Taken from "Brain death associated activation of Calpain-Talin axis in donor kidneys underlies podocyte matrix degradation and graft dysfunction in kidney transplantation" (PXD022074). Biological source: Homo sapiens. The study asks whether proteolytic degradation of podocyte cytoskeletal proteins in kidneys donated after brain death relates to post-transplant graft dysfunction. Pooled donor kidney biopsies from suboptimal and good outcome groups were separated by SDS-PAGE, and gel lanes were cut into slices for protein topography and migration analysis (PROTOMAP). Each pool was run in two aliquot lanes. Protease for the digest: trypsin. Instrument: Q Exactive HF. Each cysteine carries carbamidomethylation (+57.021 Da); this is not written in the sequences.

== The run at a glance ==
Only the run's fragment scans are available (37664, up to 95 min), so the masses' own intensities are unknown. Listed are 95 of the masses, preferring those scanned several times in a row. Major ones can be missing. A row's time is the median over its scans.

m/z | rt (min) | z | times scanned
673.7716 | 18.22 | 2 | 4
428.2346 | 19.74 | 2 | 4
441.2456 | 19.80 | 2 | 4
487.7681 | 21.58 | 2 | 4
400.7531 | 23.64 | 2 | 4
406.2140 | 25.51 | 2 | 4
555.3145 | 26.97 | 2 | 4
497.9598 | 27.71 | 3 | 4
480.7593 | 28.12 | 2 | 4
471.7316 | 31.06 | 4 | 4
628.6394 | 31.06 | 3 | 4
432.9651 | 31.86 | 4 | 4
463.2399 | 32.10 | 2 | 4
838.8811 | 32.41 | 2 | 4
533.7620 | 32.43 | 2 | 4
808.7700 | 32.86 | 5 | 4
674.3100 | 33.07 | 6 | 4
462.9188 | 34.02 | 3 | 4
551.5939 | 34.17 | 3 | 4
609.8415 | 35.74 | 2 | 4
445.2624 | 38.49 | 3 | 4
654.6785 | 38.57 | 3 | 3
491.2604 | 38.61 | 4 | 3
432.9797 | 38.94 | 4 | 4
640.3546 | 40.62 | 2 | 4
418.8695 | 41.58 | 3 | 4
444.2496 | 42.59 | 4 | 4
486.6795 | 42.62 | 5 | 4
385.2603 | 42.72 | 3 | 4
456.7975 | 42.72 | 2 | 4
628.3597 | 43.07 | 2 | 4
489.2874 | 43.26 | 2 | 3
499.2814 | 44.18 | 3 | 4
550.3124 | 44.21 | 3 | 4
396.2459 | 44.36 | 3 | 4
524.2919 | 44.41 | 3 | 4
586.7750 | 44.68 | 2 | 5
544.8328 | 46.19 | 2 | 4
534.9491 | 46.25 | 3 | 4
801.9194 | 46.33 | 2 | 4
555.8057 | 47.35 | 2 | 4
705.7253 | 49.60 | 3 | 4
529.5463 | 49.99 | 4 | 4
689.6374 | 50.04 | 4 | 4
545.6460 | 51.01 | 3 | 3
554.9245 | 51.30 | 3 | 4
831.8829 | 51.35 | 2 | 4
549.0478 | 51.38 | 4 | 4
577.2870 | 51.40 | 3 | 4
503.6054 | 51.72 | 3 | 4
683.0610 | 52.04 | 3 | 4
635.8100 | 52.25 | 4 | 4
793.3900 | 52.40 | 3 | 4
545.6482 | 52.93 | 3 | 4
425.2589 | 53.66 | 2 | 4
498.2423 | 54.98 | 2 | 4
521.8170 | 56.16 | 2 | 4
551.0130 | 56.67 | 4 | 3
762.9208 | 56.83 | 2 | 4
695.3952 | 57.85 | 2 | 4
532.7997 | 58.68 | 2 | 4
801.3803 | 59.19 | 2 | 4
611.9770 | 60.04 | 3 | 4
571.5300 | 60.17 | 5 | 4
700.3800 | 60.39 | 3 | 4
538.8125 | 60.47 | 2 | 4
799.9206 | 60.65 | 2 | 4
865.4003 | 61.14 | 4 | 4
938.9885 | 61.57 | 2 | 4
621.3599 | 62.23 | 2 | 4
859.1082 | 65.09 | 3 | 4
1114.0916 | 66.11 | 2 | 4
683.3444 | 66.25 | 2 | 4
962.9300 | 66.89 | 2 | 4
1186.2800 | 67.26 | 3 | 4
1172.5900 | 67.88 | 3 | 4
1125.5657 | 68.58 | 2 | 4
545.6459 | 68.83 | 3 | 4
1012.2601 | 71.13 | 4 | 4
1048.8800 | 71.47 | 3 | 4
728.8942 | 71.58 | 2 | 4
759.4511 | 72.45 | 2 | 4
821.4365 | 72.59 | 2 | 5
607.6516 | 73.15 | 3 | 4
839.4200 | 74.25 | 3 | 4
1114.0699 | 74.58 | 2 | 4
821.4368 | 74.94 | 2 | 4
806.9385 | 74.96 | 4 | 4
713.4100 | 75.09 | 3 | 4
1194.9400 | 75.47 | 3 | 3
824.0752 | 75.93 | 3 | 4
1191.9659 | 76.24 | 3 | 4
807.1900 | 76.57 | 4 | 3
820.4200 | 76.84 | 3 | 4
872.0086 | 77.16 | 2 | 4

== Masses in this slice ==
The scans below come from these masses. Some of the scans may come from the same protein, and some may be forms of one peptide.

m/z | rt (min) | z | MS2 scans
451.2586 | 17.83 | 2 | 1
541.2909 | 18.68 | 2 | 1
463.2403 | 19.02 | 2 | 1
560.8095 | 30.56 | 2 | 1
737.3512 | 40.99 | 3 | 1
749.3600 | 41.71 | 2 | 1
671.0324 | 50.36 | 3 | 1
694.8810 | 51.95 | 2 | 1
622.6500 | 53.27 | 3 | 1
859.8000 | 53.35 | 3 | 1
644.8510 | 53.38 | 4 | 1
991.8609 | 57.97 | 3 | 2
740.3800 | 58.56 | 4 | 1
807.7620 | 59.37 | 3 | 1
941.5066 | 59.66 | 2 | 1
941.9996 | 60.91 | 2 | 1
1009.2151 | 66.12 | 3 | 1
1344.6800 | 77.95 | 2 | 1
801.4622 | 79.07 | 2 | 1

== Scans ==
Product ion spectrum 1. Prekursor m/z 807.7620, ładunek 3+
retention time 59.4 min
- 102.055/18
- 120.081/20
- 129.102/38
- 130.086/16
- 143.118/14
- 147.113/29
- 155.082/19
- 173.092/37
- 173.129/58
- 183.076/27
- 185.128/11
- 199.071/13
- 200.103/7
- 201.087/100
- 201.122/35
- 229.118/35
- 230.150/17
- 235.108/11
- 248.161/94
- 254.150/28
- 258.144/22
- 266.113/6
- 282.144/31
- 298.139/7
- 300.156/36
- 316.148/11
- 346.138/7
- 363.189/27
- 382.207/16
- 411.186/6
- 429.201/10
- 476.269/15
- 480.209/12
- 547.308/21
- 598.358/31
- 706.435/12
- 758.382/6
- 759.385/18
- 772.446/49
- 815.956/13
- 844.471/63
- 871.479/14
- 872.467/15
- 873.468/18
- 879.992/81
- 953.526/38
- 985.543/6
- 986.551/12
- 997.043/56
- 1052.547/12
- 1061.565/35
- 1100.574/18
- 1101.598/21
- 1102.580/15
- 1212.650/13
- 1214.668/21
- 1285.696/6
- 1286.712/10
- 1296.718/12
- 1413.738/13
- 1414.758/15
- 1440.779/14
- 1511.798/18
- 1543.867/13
Interpretation: EAVESFAGSPLSYRPVAIALDTK
P(correct): 0.99
Close rivals: none
Source protein: Pyruvate kinase PKLR (PKLR, P30613)
Marked peaks:
- b2, 201.09
- y2, 248.16
- y17(2+), 879.99
- y16(2+), 844.47
- internal LS-CO, 173.13
- y19(2+), 997.04
- y14(2+), 772.45
- y1-H2O, 129.10
- y18(2+), 953.53
- a2, 173.09
- b3, 300.16
- internal VE, 229.12
- internal LS, 201.12
- y20(2+), 1061.57
- b3-H2O, 282.14
- y1, 147.11
- b2-H2O, 183.08
- y3, 363.19
- y5, 547.31
- immonium F, 120.08
- a1, 102.06
- y2-H2O, 230.15
- y1-NH3, 130.09
- y4, 476.27
- y21-NH3(2+), 1102.58
- y17-NH3(2+), 871.48
- y15(2+), 815.96
- y14, 1543.87
- y20-H2O(2+), 1052.55
- internal VES, 316.15
- internal SF, 235.11
- internal AI, 185.13
- b4, 429.20
- internal VES-H2O, 298.14
- b4-H2O, 411.19

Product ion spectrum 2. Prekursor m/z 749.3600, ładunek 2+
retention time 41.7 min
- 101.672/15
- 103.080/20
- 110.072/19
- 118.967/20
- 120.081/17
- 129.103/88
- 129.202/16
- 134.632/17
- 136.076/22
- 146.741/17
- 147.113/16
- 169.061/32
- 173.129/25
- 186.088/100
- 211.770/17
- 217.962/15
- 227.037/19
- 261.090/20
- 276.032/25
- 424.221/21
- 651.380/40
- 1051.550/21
Interpretation: GQMEVWDVKNYK via the M+1 peak
P(correct): 0.90
Close rivals: none
Source protein: Eukaryotic translation initiation factor 2A (EIF2A, Q9BY44)
Marked peaks:
- b2, 186.09
- y1-H2O, 129.10
- y5, 651.38
- b2-NH3, 169.06
- immonium Y, 136.08
- y3, 424.22
- y8, 1051.55
- internal ME, 261.09
- y1, 147.11

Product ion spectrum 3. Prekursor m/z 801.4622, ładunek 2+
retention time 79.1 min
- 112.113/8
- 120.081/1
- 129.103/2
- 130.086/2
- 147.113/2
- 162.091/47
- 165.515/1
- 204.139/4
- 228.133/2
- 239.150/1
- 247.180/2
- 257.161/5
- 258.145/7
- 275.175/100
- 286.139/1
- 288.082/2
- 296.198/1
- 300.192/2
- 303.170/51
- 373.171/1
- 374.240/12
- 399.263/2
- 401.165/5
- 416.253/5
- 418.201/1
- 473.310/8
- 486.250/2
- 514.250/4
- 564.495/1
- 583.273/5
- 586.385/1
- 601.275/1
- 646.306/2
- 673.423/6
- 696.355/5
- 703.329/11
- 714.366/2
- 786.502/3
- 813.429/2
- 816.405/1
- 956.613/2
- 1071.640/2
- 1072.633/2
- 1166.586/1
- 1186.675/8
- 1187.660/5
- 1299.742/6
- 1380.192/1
Interpretation: [+26.0157]-IYIDDGLISLVVQK
P(correct): 0.85
Close rivals: another sequence or form [0.15]
Source protein: Pyruvate kinase PKLR (PKLR, P30613)
Marked peaks:
- y2, 275.18
- b2, 303.17
- y3, 374.24
- b6, 703.33
- y4, 473.31
- y11, 1186.68
- a1, 112.11
- y2-NH3, 258.15
- y6, 673.42
- y12, 1299.74
- b3, 416.25
- y2-H2O, 257.16
- internal IDDG, 401.17
- y7, 786.50
- y9, 956.61
- internal SLV, 300.19
- y10, 1071.64
- y1-H2O, 129.10
- y1, 147.11
- internal VQ, 228.13
- b5, 646.31
- internal DDG, 288.08
- y1-NH3, 130.09
- internal DGL, 286.14
- b7, 816.41
- y5, 586.39

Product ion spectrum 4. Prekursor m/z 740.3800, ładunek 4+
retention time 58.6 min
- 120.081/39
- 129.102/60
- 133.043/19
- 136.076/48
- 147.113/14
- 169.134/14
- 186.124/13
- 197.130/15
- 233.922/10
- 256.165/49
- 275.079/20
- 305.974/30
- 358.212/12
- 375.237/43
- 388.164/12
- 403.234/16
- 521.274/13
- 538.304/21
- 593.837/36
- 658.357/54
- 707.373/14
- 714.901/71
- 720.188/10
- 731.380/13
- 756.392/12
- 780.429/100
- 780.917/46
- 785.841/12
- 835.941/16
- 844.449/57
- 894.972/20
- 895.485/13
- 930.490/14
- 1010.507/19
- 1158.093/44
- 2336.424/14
Interpretation: CNLAGKPVVCATQMLESMITKPRPTR
P(correct): 0.90
Close rivals: none
Source protein: Pyruvate kinase PKLR (PKLR, P30613)
Marked peaks:
- y13(2+), 780.43
- y12(2+), 714.90
- y14(2+), 844.45
- y11(2+), 658.36
- y20(2+), 1158.09
- y10(2+), 593.84
- y15(2+), 894.97
- b2, 275.08
- y17(2+), 1010.51
- a1, 133.04
- y14-NH3(2+), 835.94
- internal PV, 197.13
- internal PV-CO, 169.13
- y16(2+), 930.49
- y24(3+), 895.49
- internal GK, 186.12
- b3, 388.16

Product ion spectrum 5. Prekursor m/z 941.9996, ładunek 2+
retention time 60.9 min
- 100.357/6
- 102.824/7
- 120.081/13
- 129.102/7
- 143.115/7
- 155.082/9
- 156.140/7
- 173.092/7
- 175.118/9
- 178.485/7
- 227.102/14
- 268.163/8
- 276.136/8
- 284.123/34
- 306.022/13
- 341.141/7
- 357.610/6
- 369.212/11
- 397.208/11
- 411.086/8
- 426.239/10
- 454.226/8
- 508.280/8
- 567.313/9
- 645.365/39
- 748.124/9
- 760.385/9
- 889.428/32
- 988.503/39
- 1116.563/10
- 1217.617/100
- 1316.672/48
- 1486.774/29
Interpretation: IGPEGLVTQVEN[+0.9840]GGVLGSR
P(correct): 0.99
Close rivals: none
Source protein: Pyruvate kinase PKLR (PKLR, P30613)
Marked peaks:
- y12, 1217.62
- y13, 1316.67
- y10, 988.50
- y7, 645.37
- internal GPE, 284.12
- y9, 889.43
- y15, 1486.77
- internal PE, 227.10
- b4, 397.21
- a4, 369.21
- y11, 1116.56
- y8, 760.39
- internal GP, 155.08
- y1, 175.12
- b6, 567.31
- b5, 454.23
- b3, 268.16
- internal GPEG, 341.14

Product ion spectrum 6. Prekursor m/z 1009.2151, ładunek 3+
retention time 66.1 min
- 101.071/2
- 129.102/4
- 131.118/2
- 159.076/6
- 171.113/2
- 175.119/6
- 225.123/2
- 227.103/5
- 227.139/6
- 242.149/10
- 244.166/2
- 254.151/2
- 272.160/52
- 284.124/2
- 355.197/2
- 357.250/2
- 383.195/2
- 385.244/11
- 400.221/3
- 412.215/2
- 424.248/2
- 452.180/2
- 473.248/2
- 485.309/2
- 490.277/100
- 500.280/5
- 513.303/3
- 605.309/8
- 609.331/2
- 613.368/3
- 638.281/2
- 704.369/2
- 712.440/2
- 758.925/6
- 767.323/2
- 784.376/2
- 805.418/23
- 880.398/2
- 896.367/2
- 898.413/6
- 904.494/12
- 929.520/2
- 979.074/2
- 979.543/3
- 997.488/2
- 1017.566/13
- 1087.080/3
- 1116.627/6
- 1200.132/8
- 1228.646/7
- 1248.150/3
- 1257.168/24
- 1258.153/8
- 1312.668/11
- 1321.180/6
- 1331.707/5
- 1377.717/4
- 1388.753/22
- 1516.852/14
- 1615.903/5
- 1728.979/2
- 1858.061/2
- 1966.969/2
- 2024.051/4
Interpretation: TGILQGGPESEVELVKGSQVLVTVDPAFR
P(correct): 0.99
Close rivals: none
Source protein: Pyruvate kinase PKLR (PKLR, P30613)
Marked peaks:
- y4, 490.28
- b3, 272.16
- y24(2+), 1257.17
- y7, 805.42
- y13, 1388.75
- y14, 1516.85
- y9, 1017.57
- y8, 904.49
- y25-NH3(2+), 1312.67
- b4, 385.24
- internal LQ, 242.15
- y5, 605.31
- y22(2+), 1200.13
- y23(2+), 1228.65
- b2, 159.08
- y1, 175.12
- y25(2+), 1321.18
- y10, 1116.63
- y14(2+), 758.93
- internal PE, 227.10
- y15, 1615.90
- y12, 1331.71
- y9-H2O(2+), 500.28
- y26(2+), 1377.72
- b5, 513.30
- y24-H2O(2+), 1248.15
- y20(2+), 1087.08
- y6, 704.37
- b7-H2O, 609.33
- internal VDPA, 383.20
- y17(2+), 929.52
- a4, 357.25
- internal GPE, 284.12
- y16, 1728.98
- a3, 244.17
- b3-H2O, 254.15
- a5, 485.31
- y17, 1858.06
- internal GI, 171.11
- y4-NH3, 473.25
- y18(2+), 979.07
- immonium Q, 101.07

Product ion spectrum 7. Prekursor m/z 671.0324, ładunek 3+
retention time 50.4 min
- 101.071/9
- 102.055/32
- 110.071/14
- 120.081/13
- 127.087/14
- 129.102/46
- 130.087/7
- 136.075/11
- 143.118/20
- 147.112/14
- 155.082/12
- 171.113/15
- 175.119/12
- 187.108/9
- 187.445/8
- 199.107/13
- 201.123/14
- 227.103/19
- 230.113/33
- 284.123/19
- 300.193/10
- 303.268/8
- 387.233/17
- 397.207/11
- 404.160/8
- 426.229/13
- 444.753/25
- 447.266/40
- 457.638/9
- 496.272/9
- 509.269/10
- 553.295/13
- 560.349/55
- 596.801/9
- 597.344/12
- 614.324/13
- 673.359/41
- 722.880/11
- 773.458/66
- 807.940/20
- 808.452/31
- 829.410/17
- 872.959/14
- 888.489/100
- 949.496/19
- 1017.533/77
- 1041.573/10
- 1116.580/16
Compared with scan 5, this peptide measures about 128.09 Da heavier. Shared peaks include that scan's b4. Shifted by that mass: scan 5's y7 to 773.46 (y8 here), y8 to 888.49 (y9 here), y9 to 1017.53 (y10 here).
Interpretation: IGPEGLVTQVEN[+0.9840]GGVLGSRK
P(correct): 0.99
Close rivals: none
Source protein: Pyruvate kinase PKLR (PKLR, P30613)
Marked peaks:
- y9, 888.49
- y10, 1017.53
- y8, 773.46
- y5, 560.35
- y1-H2O, 129.10
- y13(2+), 673.36
- y4, 447.27
- internal TQ, 230.11
- immonium E, 102.06
- y9(2+), 444.75
- a2, 143.12
- y16(2+), 807.94
- y19(2+), 949.50
- internal PE, 227.10
- internal GPE, 284.12
- y8(2+), 387.23
- b2, 171.11
- y1, 147.11
- internal GP-CO, 127.09
- internal VT, 201.12
- y12-NH3(2+), 614.32
- internal PE-CO, 199.11
- internal GP, 155.08
- y14(2+), 722.88
- b4, 397.21
- y10(2+), 509.27
- immonium Q, 101.07
- internal PEGLV, 496.27
- y1-NH3, 130.09

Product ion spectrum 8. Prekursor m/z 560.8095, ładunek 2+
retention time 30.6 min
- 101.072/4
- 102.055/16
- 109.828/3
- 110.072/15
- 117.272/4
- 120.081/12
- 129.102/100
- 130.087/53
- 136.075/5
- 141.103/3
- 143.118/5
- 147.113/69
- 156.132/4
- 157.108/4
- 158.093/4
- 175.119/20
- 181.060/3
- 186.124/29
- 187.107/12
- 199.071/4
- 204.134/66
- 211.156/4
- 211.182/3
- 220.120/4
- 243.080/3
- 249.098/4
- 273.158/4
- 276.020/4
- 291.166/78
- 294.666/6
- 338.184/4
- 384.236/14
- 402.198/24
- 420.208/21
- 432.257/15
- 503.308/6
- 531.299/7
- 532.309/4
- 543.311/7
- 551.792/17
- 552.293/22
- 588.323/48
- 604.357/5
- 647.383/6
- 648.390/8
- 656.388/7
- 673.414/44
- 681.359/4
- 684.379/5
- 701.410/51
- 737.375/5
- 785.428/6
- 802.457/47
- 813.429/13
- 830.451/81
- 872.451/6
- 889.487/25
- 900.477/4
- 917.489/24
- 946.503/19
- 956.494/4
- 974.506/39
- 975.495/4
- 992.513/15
Interpretation: RVQFGIESGK
P(correct): 0.99
Close rivals: none
Source protein: Pyruvate kinase PKLR (PKLR, P30613)
Marked peaks:
- y1-H2O, 129.10
- b7, 830.45
- y3, 291.17
- y1, 147.11
- y2, 204.13
- y1-NH3, 130.09
- b6, 701.41
- b5, 588.32
- a7, 802.46
- a6, 673.41
- b9, 974.51
- y2-H2O, 186.12
- a8, 889.49
- b8, 917.49
- y4-H2O, 402.20
- precursor-NH3(2+), 552.29
- y4, 420.21
- y9-H2O, 946.50
- immonium E, 102.06
- b3, 384.24
- b7-NH3, 813.43
- y2-NH3, 187.11
- immonium F, 120.08
- b4, 531.30
- b5(2+), 294.67
- a4, 503.31
- b6-NH3, 684.38
- y7, 737.38
- b9-H2O, 956.49
- immonium Q, 101.07
- y3-H2O, 273.16

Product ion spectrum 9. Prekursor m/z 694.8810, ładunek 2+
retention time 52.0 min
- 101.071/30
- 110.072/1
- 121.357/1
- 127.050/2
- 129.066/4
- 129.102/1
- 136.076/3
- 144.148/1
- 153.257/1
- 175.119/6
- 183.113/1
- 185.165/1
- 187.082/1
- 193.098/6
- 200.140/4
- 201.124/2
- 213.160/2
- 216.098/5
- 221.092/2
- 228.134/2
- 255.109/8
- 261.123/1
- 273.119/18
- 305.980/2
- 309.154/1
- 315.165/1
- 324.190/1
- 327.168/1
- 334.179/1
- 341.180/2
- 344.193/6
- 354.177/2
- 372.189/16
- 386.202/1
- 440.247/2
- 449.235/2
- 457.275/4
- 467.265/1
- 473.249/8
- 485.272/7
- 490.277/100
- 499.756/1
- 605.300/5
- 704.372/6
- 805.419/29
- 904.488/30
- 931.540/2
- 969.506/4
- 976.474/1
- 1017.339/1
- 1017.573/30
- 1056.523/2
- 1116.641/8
Against scan 6, this peptide measures about 1636.88 Da lighter. Shared peaks include scan 6's y1, y4, y5, y6, y7, y8, y9 and y10.
Interpretation: GSQVLVTVDPAFR
P(correct): 0.99
Close rivals: none
Source protein: Pyruvate kinase PKLR (PKLR, P30613)
Marked peaks:
- y4, 490.28
- immonium Q, 101.07
- y8, 904.49
- y9, 1017.57
- y7, 805.42
- b3, 273.12
- b4, 372.19
- b3-H2O, 255.11
- y4-NH3, 473.25
- y10, 1116.64
- b5, 485.27
- y1, 175.12
- a4, 344.19
- y6, 704.37
- y5, 605.30
- internal SQ, 216.10
- a5, 457.28
- internal QV-CO, 200.14
- b4-H2O, 354.18
- b2-H2O, 127.05
- internal VL, 213.16
- internal QV, 228.13
- internal VT, 201.12
- internal VT-H2O, 183.11
- b5-H2O, 467.27
- internal VL-CO, 185.17
- internal SQV, 315.17

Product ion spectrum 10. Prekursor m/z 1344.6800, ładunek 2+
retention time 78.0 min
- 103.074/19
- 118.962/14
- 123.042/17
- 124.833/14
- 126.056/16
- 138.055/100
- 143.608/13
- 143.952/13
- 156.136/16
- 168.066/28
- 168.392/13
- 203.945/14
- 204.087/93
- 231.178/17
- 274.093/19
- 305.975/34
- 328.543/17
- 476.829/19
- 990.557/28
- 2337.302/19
Interpretation: not identified

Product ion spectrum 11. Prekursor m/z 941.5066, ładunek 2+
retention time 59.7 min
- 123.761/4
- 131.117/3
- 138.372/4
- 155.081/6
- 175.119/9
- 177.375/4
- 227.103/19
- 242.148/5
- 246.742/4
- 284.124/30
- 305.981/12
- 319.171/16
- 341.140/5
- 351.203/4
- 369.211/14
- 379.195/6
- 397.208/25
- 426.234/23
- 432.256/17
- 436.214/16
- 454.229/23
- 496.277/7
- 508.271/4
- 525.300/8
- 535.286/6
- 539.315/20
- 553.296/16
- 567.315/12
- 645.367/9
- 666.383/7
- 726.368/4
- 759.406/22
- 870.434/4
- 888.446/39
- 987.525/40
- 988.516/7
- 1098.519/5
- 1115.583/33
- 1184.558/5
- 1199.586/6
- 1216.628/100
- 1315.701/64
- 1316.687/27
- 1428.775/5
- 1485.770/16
Compared with scan 5, this peptide measures about 0.99 Da lighter. Shared peaks include scan 5's b4, b5, b6, y1 and y7. Moved by the same mass: that scan's y8 to 759.41, y9 to 888.45, y10 to 987.53, y11 to 1115.58, y12 to 1216.63.
Interpretation: IGPEGLVTQVENGGVLGSR
P(correct): 0.99
Close rivals: none
Source protein: Pyruvate kinase PKLR (PKLR, P30613)
Marked peaks:
- y12, 1216.63
- y13, 1315.70
- y10, 987.53
- y9, 888.45
- y11, 1115.58
- internal GPE, 284.12
- b4, 397.21
- b5, 454.23
- a5, 426.23
- y8, 759.41
- a6, 539.32
- internal PE, 227.10
- y4, 432.26
- y3, 319.17
- b5-H2O, 436.21
- a4, 369.21
- b6, 567.32
- y7, 645.37
- y1, 175.12
- internal PEGLV, 496.28
- b7, 666.38
- b4-H2O, 379.20
- internal GP, 155.08
- y12-NH3, 1199.59
- y14, 1428.78
- y9-H2O, 870.43

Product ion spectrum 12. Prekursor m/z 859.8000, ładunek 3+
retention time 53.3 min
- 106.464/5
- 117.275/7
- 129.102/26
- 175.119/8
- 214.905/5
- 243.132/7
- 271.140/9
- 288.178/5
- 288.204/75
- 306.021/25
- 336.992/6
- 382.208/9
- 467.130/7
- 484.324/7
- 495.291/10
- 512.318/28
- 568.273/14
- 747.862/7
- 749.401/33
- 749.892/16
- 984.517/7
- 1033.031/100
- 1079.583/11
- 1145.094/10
Interpretation: KGVNLPGAQVDLPGLSEQDVRDLR via the M+1 peak
P(correct): 0.60
Close rivals: another sequence or form [0.40]
Source protein: Pyruvate kinase PKLR (PKLR, P30613), if the peptide is right
Marked peaks:
- y19(2+), 1033.03
- y2, 288.20
- y13(2+), 749.40
- b5, 512.32
- internal PGAQVD, 568.27
- b11, 1079.58
- b5-NH3, 495.29
- b22(2+), 1145.09
- b4-NH3, 382.21
- internal GVN, 271.14
- y1, 175.12
- a5, 484.32
- y18(2+), 984.52

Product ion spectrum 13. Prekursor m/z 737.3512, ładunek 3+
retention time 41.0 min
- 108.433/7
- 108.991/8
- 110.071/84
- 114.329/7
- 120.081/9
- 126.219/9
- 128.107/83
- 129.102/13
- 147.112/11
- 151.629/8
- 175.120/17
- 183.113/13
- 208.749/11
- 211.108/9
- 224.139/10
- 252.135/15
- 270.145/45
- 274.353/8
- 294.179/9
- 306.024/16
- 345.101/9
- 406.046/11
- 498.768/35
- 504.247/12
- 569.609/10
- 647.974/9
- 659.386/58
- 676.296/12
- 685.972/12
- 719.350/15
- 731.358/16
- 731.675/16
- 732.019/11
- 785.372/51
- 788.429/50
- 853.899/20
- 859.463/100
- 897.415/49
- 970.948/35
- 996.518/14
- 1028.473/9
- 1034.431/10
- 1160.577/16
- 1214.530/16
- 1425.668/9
Interpretation: [+42.0106]-LNFSHGSHEYHAESIANVR
P(correct): 0.85
Close rivals: another sequence or form [0.15]
Source protein: Pyruvate kinase PKLR (PKLR, P30613)
Marked peaks:
- y8, 859.46
- immonium H, 110.07
- a1, 128.11
- y6, 659.39
- b7, 785.37
- y7, 788.43
- y16(2+), 897.42
- b2, 270.15
- y9(2+), 498.77
- y17(2+), 970.95
- y15(2+), 853.90
- y1, 175.12
- precursor-NH3(3+), 731.68
- precursor-H2O(3+), 731.36
- b10, 1214.53
- b2-H2O, 252.14
- y9, 996.52
- b4, 504.25
- b11(2+), 676.30
- b9-NH3, 1034.43
- y12, 1425.67
- immonium F, 120.08

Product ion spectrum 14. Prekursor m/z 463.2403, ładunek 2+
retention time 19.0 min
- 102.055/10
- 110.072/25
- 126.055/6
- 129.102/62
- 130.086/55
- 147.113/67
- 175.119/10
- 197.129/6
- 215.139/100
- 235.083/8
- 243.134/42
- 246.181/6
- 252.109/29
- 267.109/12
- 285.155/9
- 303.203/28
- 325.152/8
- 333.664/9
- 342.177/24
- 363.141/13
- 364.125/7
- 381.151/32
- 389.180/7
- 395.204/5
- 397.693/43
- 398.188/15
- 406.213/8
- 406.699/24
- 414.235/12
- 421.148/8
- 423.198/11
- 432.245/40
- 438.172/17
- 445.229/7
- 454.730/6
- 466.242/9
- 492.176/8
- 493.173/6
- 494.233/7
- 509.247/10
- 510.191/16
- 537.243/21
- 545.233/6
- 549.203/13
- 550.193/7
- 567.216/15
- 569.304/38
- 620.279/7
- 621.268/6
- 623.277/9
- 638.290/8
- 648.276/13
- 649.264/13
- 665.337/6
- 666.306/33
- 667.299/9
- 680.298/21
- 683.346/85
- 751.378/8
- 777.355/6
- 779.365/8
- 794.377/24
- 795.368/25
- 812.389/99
Interpretation: IENHEGVK
P(correct): 0.99
Close rivals: none
Source protein: Pyruvate kinase PKLR (PKLR, P30613)
Marked peaks:
- a2, 215.14
- y7, 812.39
- y6, 683.35
- y1, 147.11
- y1-H2O, 129.10
- y1-NH3, 130.09
- y7-H2O(2+), 397.69
- b2, 243.13
- y4, 432.25
- y5, 569.30
- internal ENH, 381.15
- internal NH, 252.11
- y3, 303.20
- immonium H, 110.07
- y7-NH3, 795.37
- y7-H2O, 794.38
- y6(2+), 342.18
- y7(2+), 406.70
- b6, 680.30
- internal NHEG, 438.17
- internal ENHE, 510.19
- y7-NH3(2+), 398.19
- internal ENH-H2O, 363.14
- y4-H2O, 414.24
- internal HE, 267.11
- internal HEGV, 423.20
- immonium E, 102.06
- b5, 623.28
- y6-NH3(2+), 333.66
- y5(2+), 285.16
- a4, 466.24
- a7, 751.38
- b7, 779.37
- b4, 494.23
- precursor-NH3(2+), 454.73
- y2, 246.18
- y6-H2O, 665.34

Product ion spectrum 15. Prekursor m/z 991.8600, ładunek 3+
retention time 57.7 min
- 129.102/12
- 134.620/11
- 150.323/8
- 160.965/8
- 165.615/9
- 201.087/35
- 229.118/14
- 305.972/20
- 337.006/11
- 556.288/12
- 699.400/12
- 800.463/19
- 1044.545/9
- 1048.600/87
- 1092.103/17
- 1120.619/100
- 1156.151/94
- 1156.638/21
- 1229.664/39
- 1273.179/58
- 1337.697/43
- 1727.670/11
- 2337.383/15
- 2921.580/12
Relative to scan 1, the neutral mass is about 552.29 Da heavier. Recurring here: scan 1's b2. Shifted by that mass, divided by the ion's charge: scan 1's y2 to 800.46 (y7 here), y14(2+) to 1048.60 (y19(2+) here), y15(2+) to 1092.10 (y20(2+) here), y16(2+) to 1120.62 (y21(2+) here), y17(2+) to 1156.15 (y22(2+) here).
Interpretation: EAVESFAGSPLSYRPVAIALDTKGPEIR
P(correct): 0.90
Close rivals: none
Source protein: Pyruvate kinase PKLR (PKLR, P30613)
Marked peaks:
- y21(2+), 1120.62
- y22(2+), 1156.15
- y19(2+), 1048.60
- y24(2+), 1273.18
- y25(2+), 1337.70
- y23(2+), 1229.66
- b2, 201.09
- y7, 800.46
- y20(2+), 1092.10
- internal VE, 229.12

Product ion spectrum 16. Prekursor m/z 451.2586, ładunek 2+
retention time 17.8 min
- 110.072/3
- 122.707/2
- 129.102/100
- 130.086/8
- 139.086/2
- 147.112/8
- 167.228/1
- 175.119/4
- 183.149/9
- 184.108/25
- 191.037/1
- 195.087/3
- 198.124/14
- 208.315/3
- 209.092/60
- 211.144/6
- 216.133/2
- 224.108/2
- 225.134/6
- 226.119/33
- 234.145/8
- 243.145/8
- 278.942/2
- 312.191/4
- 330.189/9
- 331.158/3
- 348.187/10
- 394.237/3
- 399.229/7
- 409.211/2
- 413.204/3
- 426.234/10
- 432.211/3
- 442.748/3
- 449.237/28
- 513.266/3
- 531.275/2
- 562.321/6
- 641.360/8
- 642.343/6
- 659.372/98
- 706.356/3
Interpretation: NKPITNSK
P(correct): 0.99
Close rivals: none
Source protein: Eukaryotic translation initiation factor 2A (EIF2A, Q9BY44)
Marked peaks:
- y1-H2O, 129.10
- y6, 659.37
- b2-NH3, 226.12
- y4, 449.24
- y3, 348.19
- internal PITN, 426.23
- y6(2+), 330.19
- internal PI-CO, 183.15
- y1-NH3, 130.09
- y1, 147.11
- y2, 234.15
- b2, 243.15
- y6-H2O, 641.36
- y5, 562.32
- internal PI, 211.14
- b2-H2O, 225.13
- y6-NH3, 642.34
- internal PIT, 312.19
- y4-NH3, 432.21
- y7(2+), 394.24
- precursor-NH3(2+), 442.75
- internal PITNS, 513.27
- y3-NH3, 331.16
- y2-H2O, 216.13

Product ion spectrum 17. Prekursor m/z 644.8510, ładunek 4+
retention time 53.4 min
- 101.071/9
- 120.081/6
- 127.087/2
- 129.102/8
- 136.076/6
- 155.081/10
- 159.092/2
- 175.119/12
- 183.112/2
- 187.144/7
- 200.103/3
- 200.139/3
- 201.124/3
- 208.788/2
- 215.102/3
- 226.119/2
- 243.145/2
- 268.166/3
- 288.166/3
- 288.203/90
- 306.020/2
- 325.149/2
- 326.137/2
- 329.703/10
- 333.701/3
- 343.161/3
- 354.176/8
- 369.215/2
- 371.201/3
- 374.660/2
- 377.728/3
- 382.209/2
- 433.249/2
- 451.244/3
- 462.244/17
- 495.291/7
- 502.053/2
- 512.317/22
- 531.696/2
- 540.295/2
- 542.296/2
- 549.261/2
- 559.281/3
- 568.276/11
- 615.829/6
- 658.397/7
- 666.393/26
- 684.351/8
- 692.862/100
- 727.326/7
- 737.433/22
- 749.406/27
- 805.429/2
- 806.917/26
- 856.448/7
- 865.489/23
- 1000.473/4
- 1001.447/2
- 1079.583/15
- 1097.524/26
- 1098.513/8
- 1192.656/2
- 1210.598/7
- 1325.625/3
Interpretation: KGVNLPGAQVDLPGLSEQDVRDLR
P(correct): 0.99
Close rivals: none
Source protein: Pyruvate kinase PKLR (PKLR, P30613)
Marked peaks:
- y12(2+), 692.86
- y2, 288.20
- y13(2+), 749.41
- y14(2+), 806.92
- b7, 666.39
- b9, 865.49
- b8, 737.43
- b5, 512.32
- y12(3+), 462.24
- b11, 1079.58
- y1, 175.12
- internal PGAQVD, 568.28
- internal PG, 155.08
- y5(2+), 329.70
- immonium Q, 101.07
- y12-NH3(2+), 684.35
- internal PGAQ, 354.18
- y15(2+), 856.45
- b5-NH3, 495.29
- y5, 658.40
- y10(2+), 615.83
- b7(2+), 333.70
- y9(2+), 559.28
- internal LS, 201.12
- b3-NH3, 268.17
- internal DVR, 371.20
- y7(2+), 451.24
- internal AQ, 200.10
- internal VD, 215.10
- internal QVD, 343.16
- b11(2+), 540.30
- internal LS-H2O, 183.11
- b8(2+), 369.22
- b12, 1192.66
- b9(2+), 433.25
- internal PG-CO, 127.09
- b4-NH3, 382.21
- y4-NH3, 542.30
- internal PGA, 226.12

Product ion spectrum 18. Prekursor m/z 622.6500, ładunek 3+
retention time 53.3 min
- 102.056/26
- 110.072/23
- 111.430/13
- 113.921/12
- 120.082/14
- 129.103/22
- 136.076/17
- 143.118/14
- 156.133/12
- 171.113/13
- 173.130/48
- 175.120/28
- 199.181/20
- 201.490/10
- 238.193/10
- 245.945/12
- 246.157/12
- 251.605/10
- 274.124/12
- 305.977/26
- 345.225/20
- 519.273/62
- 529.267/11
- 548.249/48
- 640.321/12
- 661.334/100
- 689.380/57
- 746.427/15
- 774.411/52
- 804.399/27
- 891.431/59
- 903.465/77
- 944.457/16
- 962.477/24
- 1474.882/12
Interpretation: RFDEILEVSDGIM[+15.9949]VAR
P(correct): 0.90
Close rivals: none
Source protein: Pyruvate kinase PKLR (PKLR, P30613)
Marked peaks:
- b5, 661.33
- b7, 903.47
- b6, 774.41
- b4, 548.25
- y1, 175.12
- immonium E, 102.06
- y3, 345.23
- a6, 746.43
- immonium F, 120.08
- y2, 246.16

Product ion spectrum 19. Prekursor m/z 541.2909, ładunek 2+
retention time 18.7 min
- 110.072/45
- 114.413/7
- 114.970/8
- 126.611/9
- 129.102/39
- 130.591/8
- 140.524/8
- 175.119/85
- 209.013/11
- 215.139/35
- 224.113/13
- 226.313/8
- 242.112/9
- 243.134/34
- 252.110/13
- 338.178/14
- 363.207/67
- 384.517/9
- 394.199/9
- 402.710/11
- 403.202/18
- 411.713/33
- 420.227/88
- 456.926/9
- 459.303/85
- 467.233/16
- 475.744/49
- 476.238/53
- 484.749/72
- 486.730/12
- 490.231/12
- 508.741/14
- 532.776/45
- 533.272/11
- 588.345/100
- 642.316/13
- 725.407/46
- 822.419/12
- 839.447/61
Against scan 14, this peptide measures about 156.10 Da heavier. Shared peaks include that scan's b2. Shifted by that mass, divided by the ion's charge: that scan's y3 to 459.30 (y4 here), y4 to 588.35 (y5 here), y5 to 725.41 (y6 here), y5(2+) to 363.21 (y6(2+) here), y6 to 839.45 (y7 here).
Interpretation: IENHEGVKR
P(correct): 0.99
Close rivals: none
Source protein: Pyruvate kinase PKLR (PKLR, P30613)
Marked peaks:
- y5, 588.35
- y7(2+), 420.23
- y1, 175.12
- y4, 459.30
- y8(2+), 484.75
- y6(2+), 363.21
- y7, 839.45
- y8-NH3(2+), 476.24
- y8-H2O(2+), 475.74
- y6, 725.41
- immonium H, 110.07
- precursor-NH3(2+), 532.78
- a2, 215.14
- b2, 243.13
- y7-NH3(2+), 411.71
- internal NH, 252.11
- internal NH-CO, 224.11
- y7-NH3, 822.42

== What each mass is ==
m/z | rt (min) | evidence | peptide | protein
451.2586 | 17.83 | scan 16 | NKPITNSK | EIF2A
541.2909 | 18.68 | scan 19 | IENHEGVKR | PKLR
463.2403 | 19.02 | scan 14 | IENHEGVK | PKLR
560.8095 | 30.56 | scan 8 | RVQFGIESGK | PKLR
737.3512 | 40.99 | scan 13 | [+42.0106]-LNFSHGSHEYHAESIANVR | PKLR
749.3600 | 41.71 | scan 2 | GQMEVWDVKNYK via the M+1 peak | EIF2A
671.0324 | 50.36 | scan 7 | IGPEGLVTQVEN[+0.9840]GGVLGSRK | PKLR
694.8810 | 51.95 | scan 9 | GSQVLVTVDPAFR | PKLR
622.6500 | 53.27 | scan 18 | RFDEILEVSDGIM[+15.9949]VAR | PKLR
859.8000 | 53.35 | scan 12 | KGVNLPGAQVDLPGLSEQDVRDLR via the M+1 peak (uncertain) | PKLR, if the peptide is right
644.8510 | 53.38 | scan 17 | KGVNLPGAQVDLPGLSEQDVRDLR | PKLR
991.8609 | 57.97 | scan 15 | EAVESFAGSPLSYRPVAIALDTKGPEIR | PKLR
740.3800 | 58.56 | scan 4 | CNLAGKPVVCATQMLESMITKPRPTR | PKLR
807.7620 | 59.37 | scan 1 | EAVESFAGSPLSYRPVAIALDTK | PKLR
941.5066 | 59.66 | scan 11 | IGPEGLVTQVENGGVLGSR | PKLR
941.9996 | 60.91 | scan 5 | IGPEGLVTQVEN[+0.9840]GGVLGSR | PKLR
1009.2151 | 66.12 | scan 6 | TGILQGGPESEVELVKGSQVLVTVDPAFR | PKLR
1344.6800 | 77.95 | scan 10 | no label | -
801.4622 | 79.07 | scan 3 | [+26.0157]-IYIDDGLISLVVQK | PKLR

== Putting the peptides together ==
- Scans 1, 3, 4, 5, 6, 7, 8, 9, 11, 13, 14, 15, 17, 18 and 19: 14 peptides of Pyruvate kinase PKLR (PKLR, P30613). These scans cover residues 117-192, 217-273, 314-337, 360-385 and 532-541 of its 574 residues. Scan 12 may belong here too.
- Scans 2 and 16: 2 peptides of Eukaryotic translation initiation factor 2A (EIF2A, Q9BY44). These scans cover residues 339-350 and 453-460 of its 585 residues.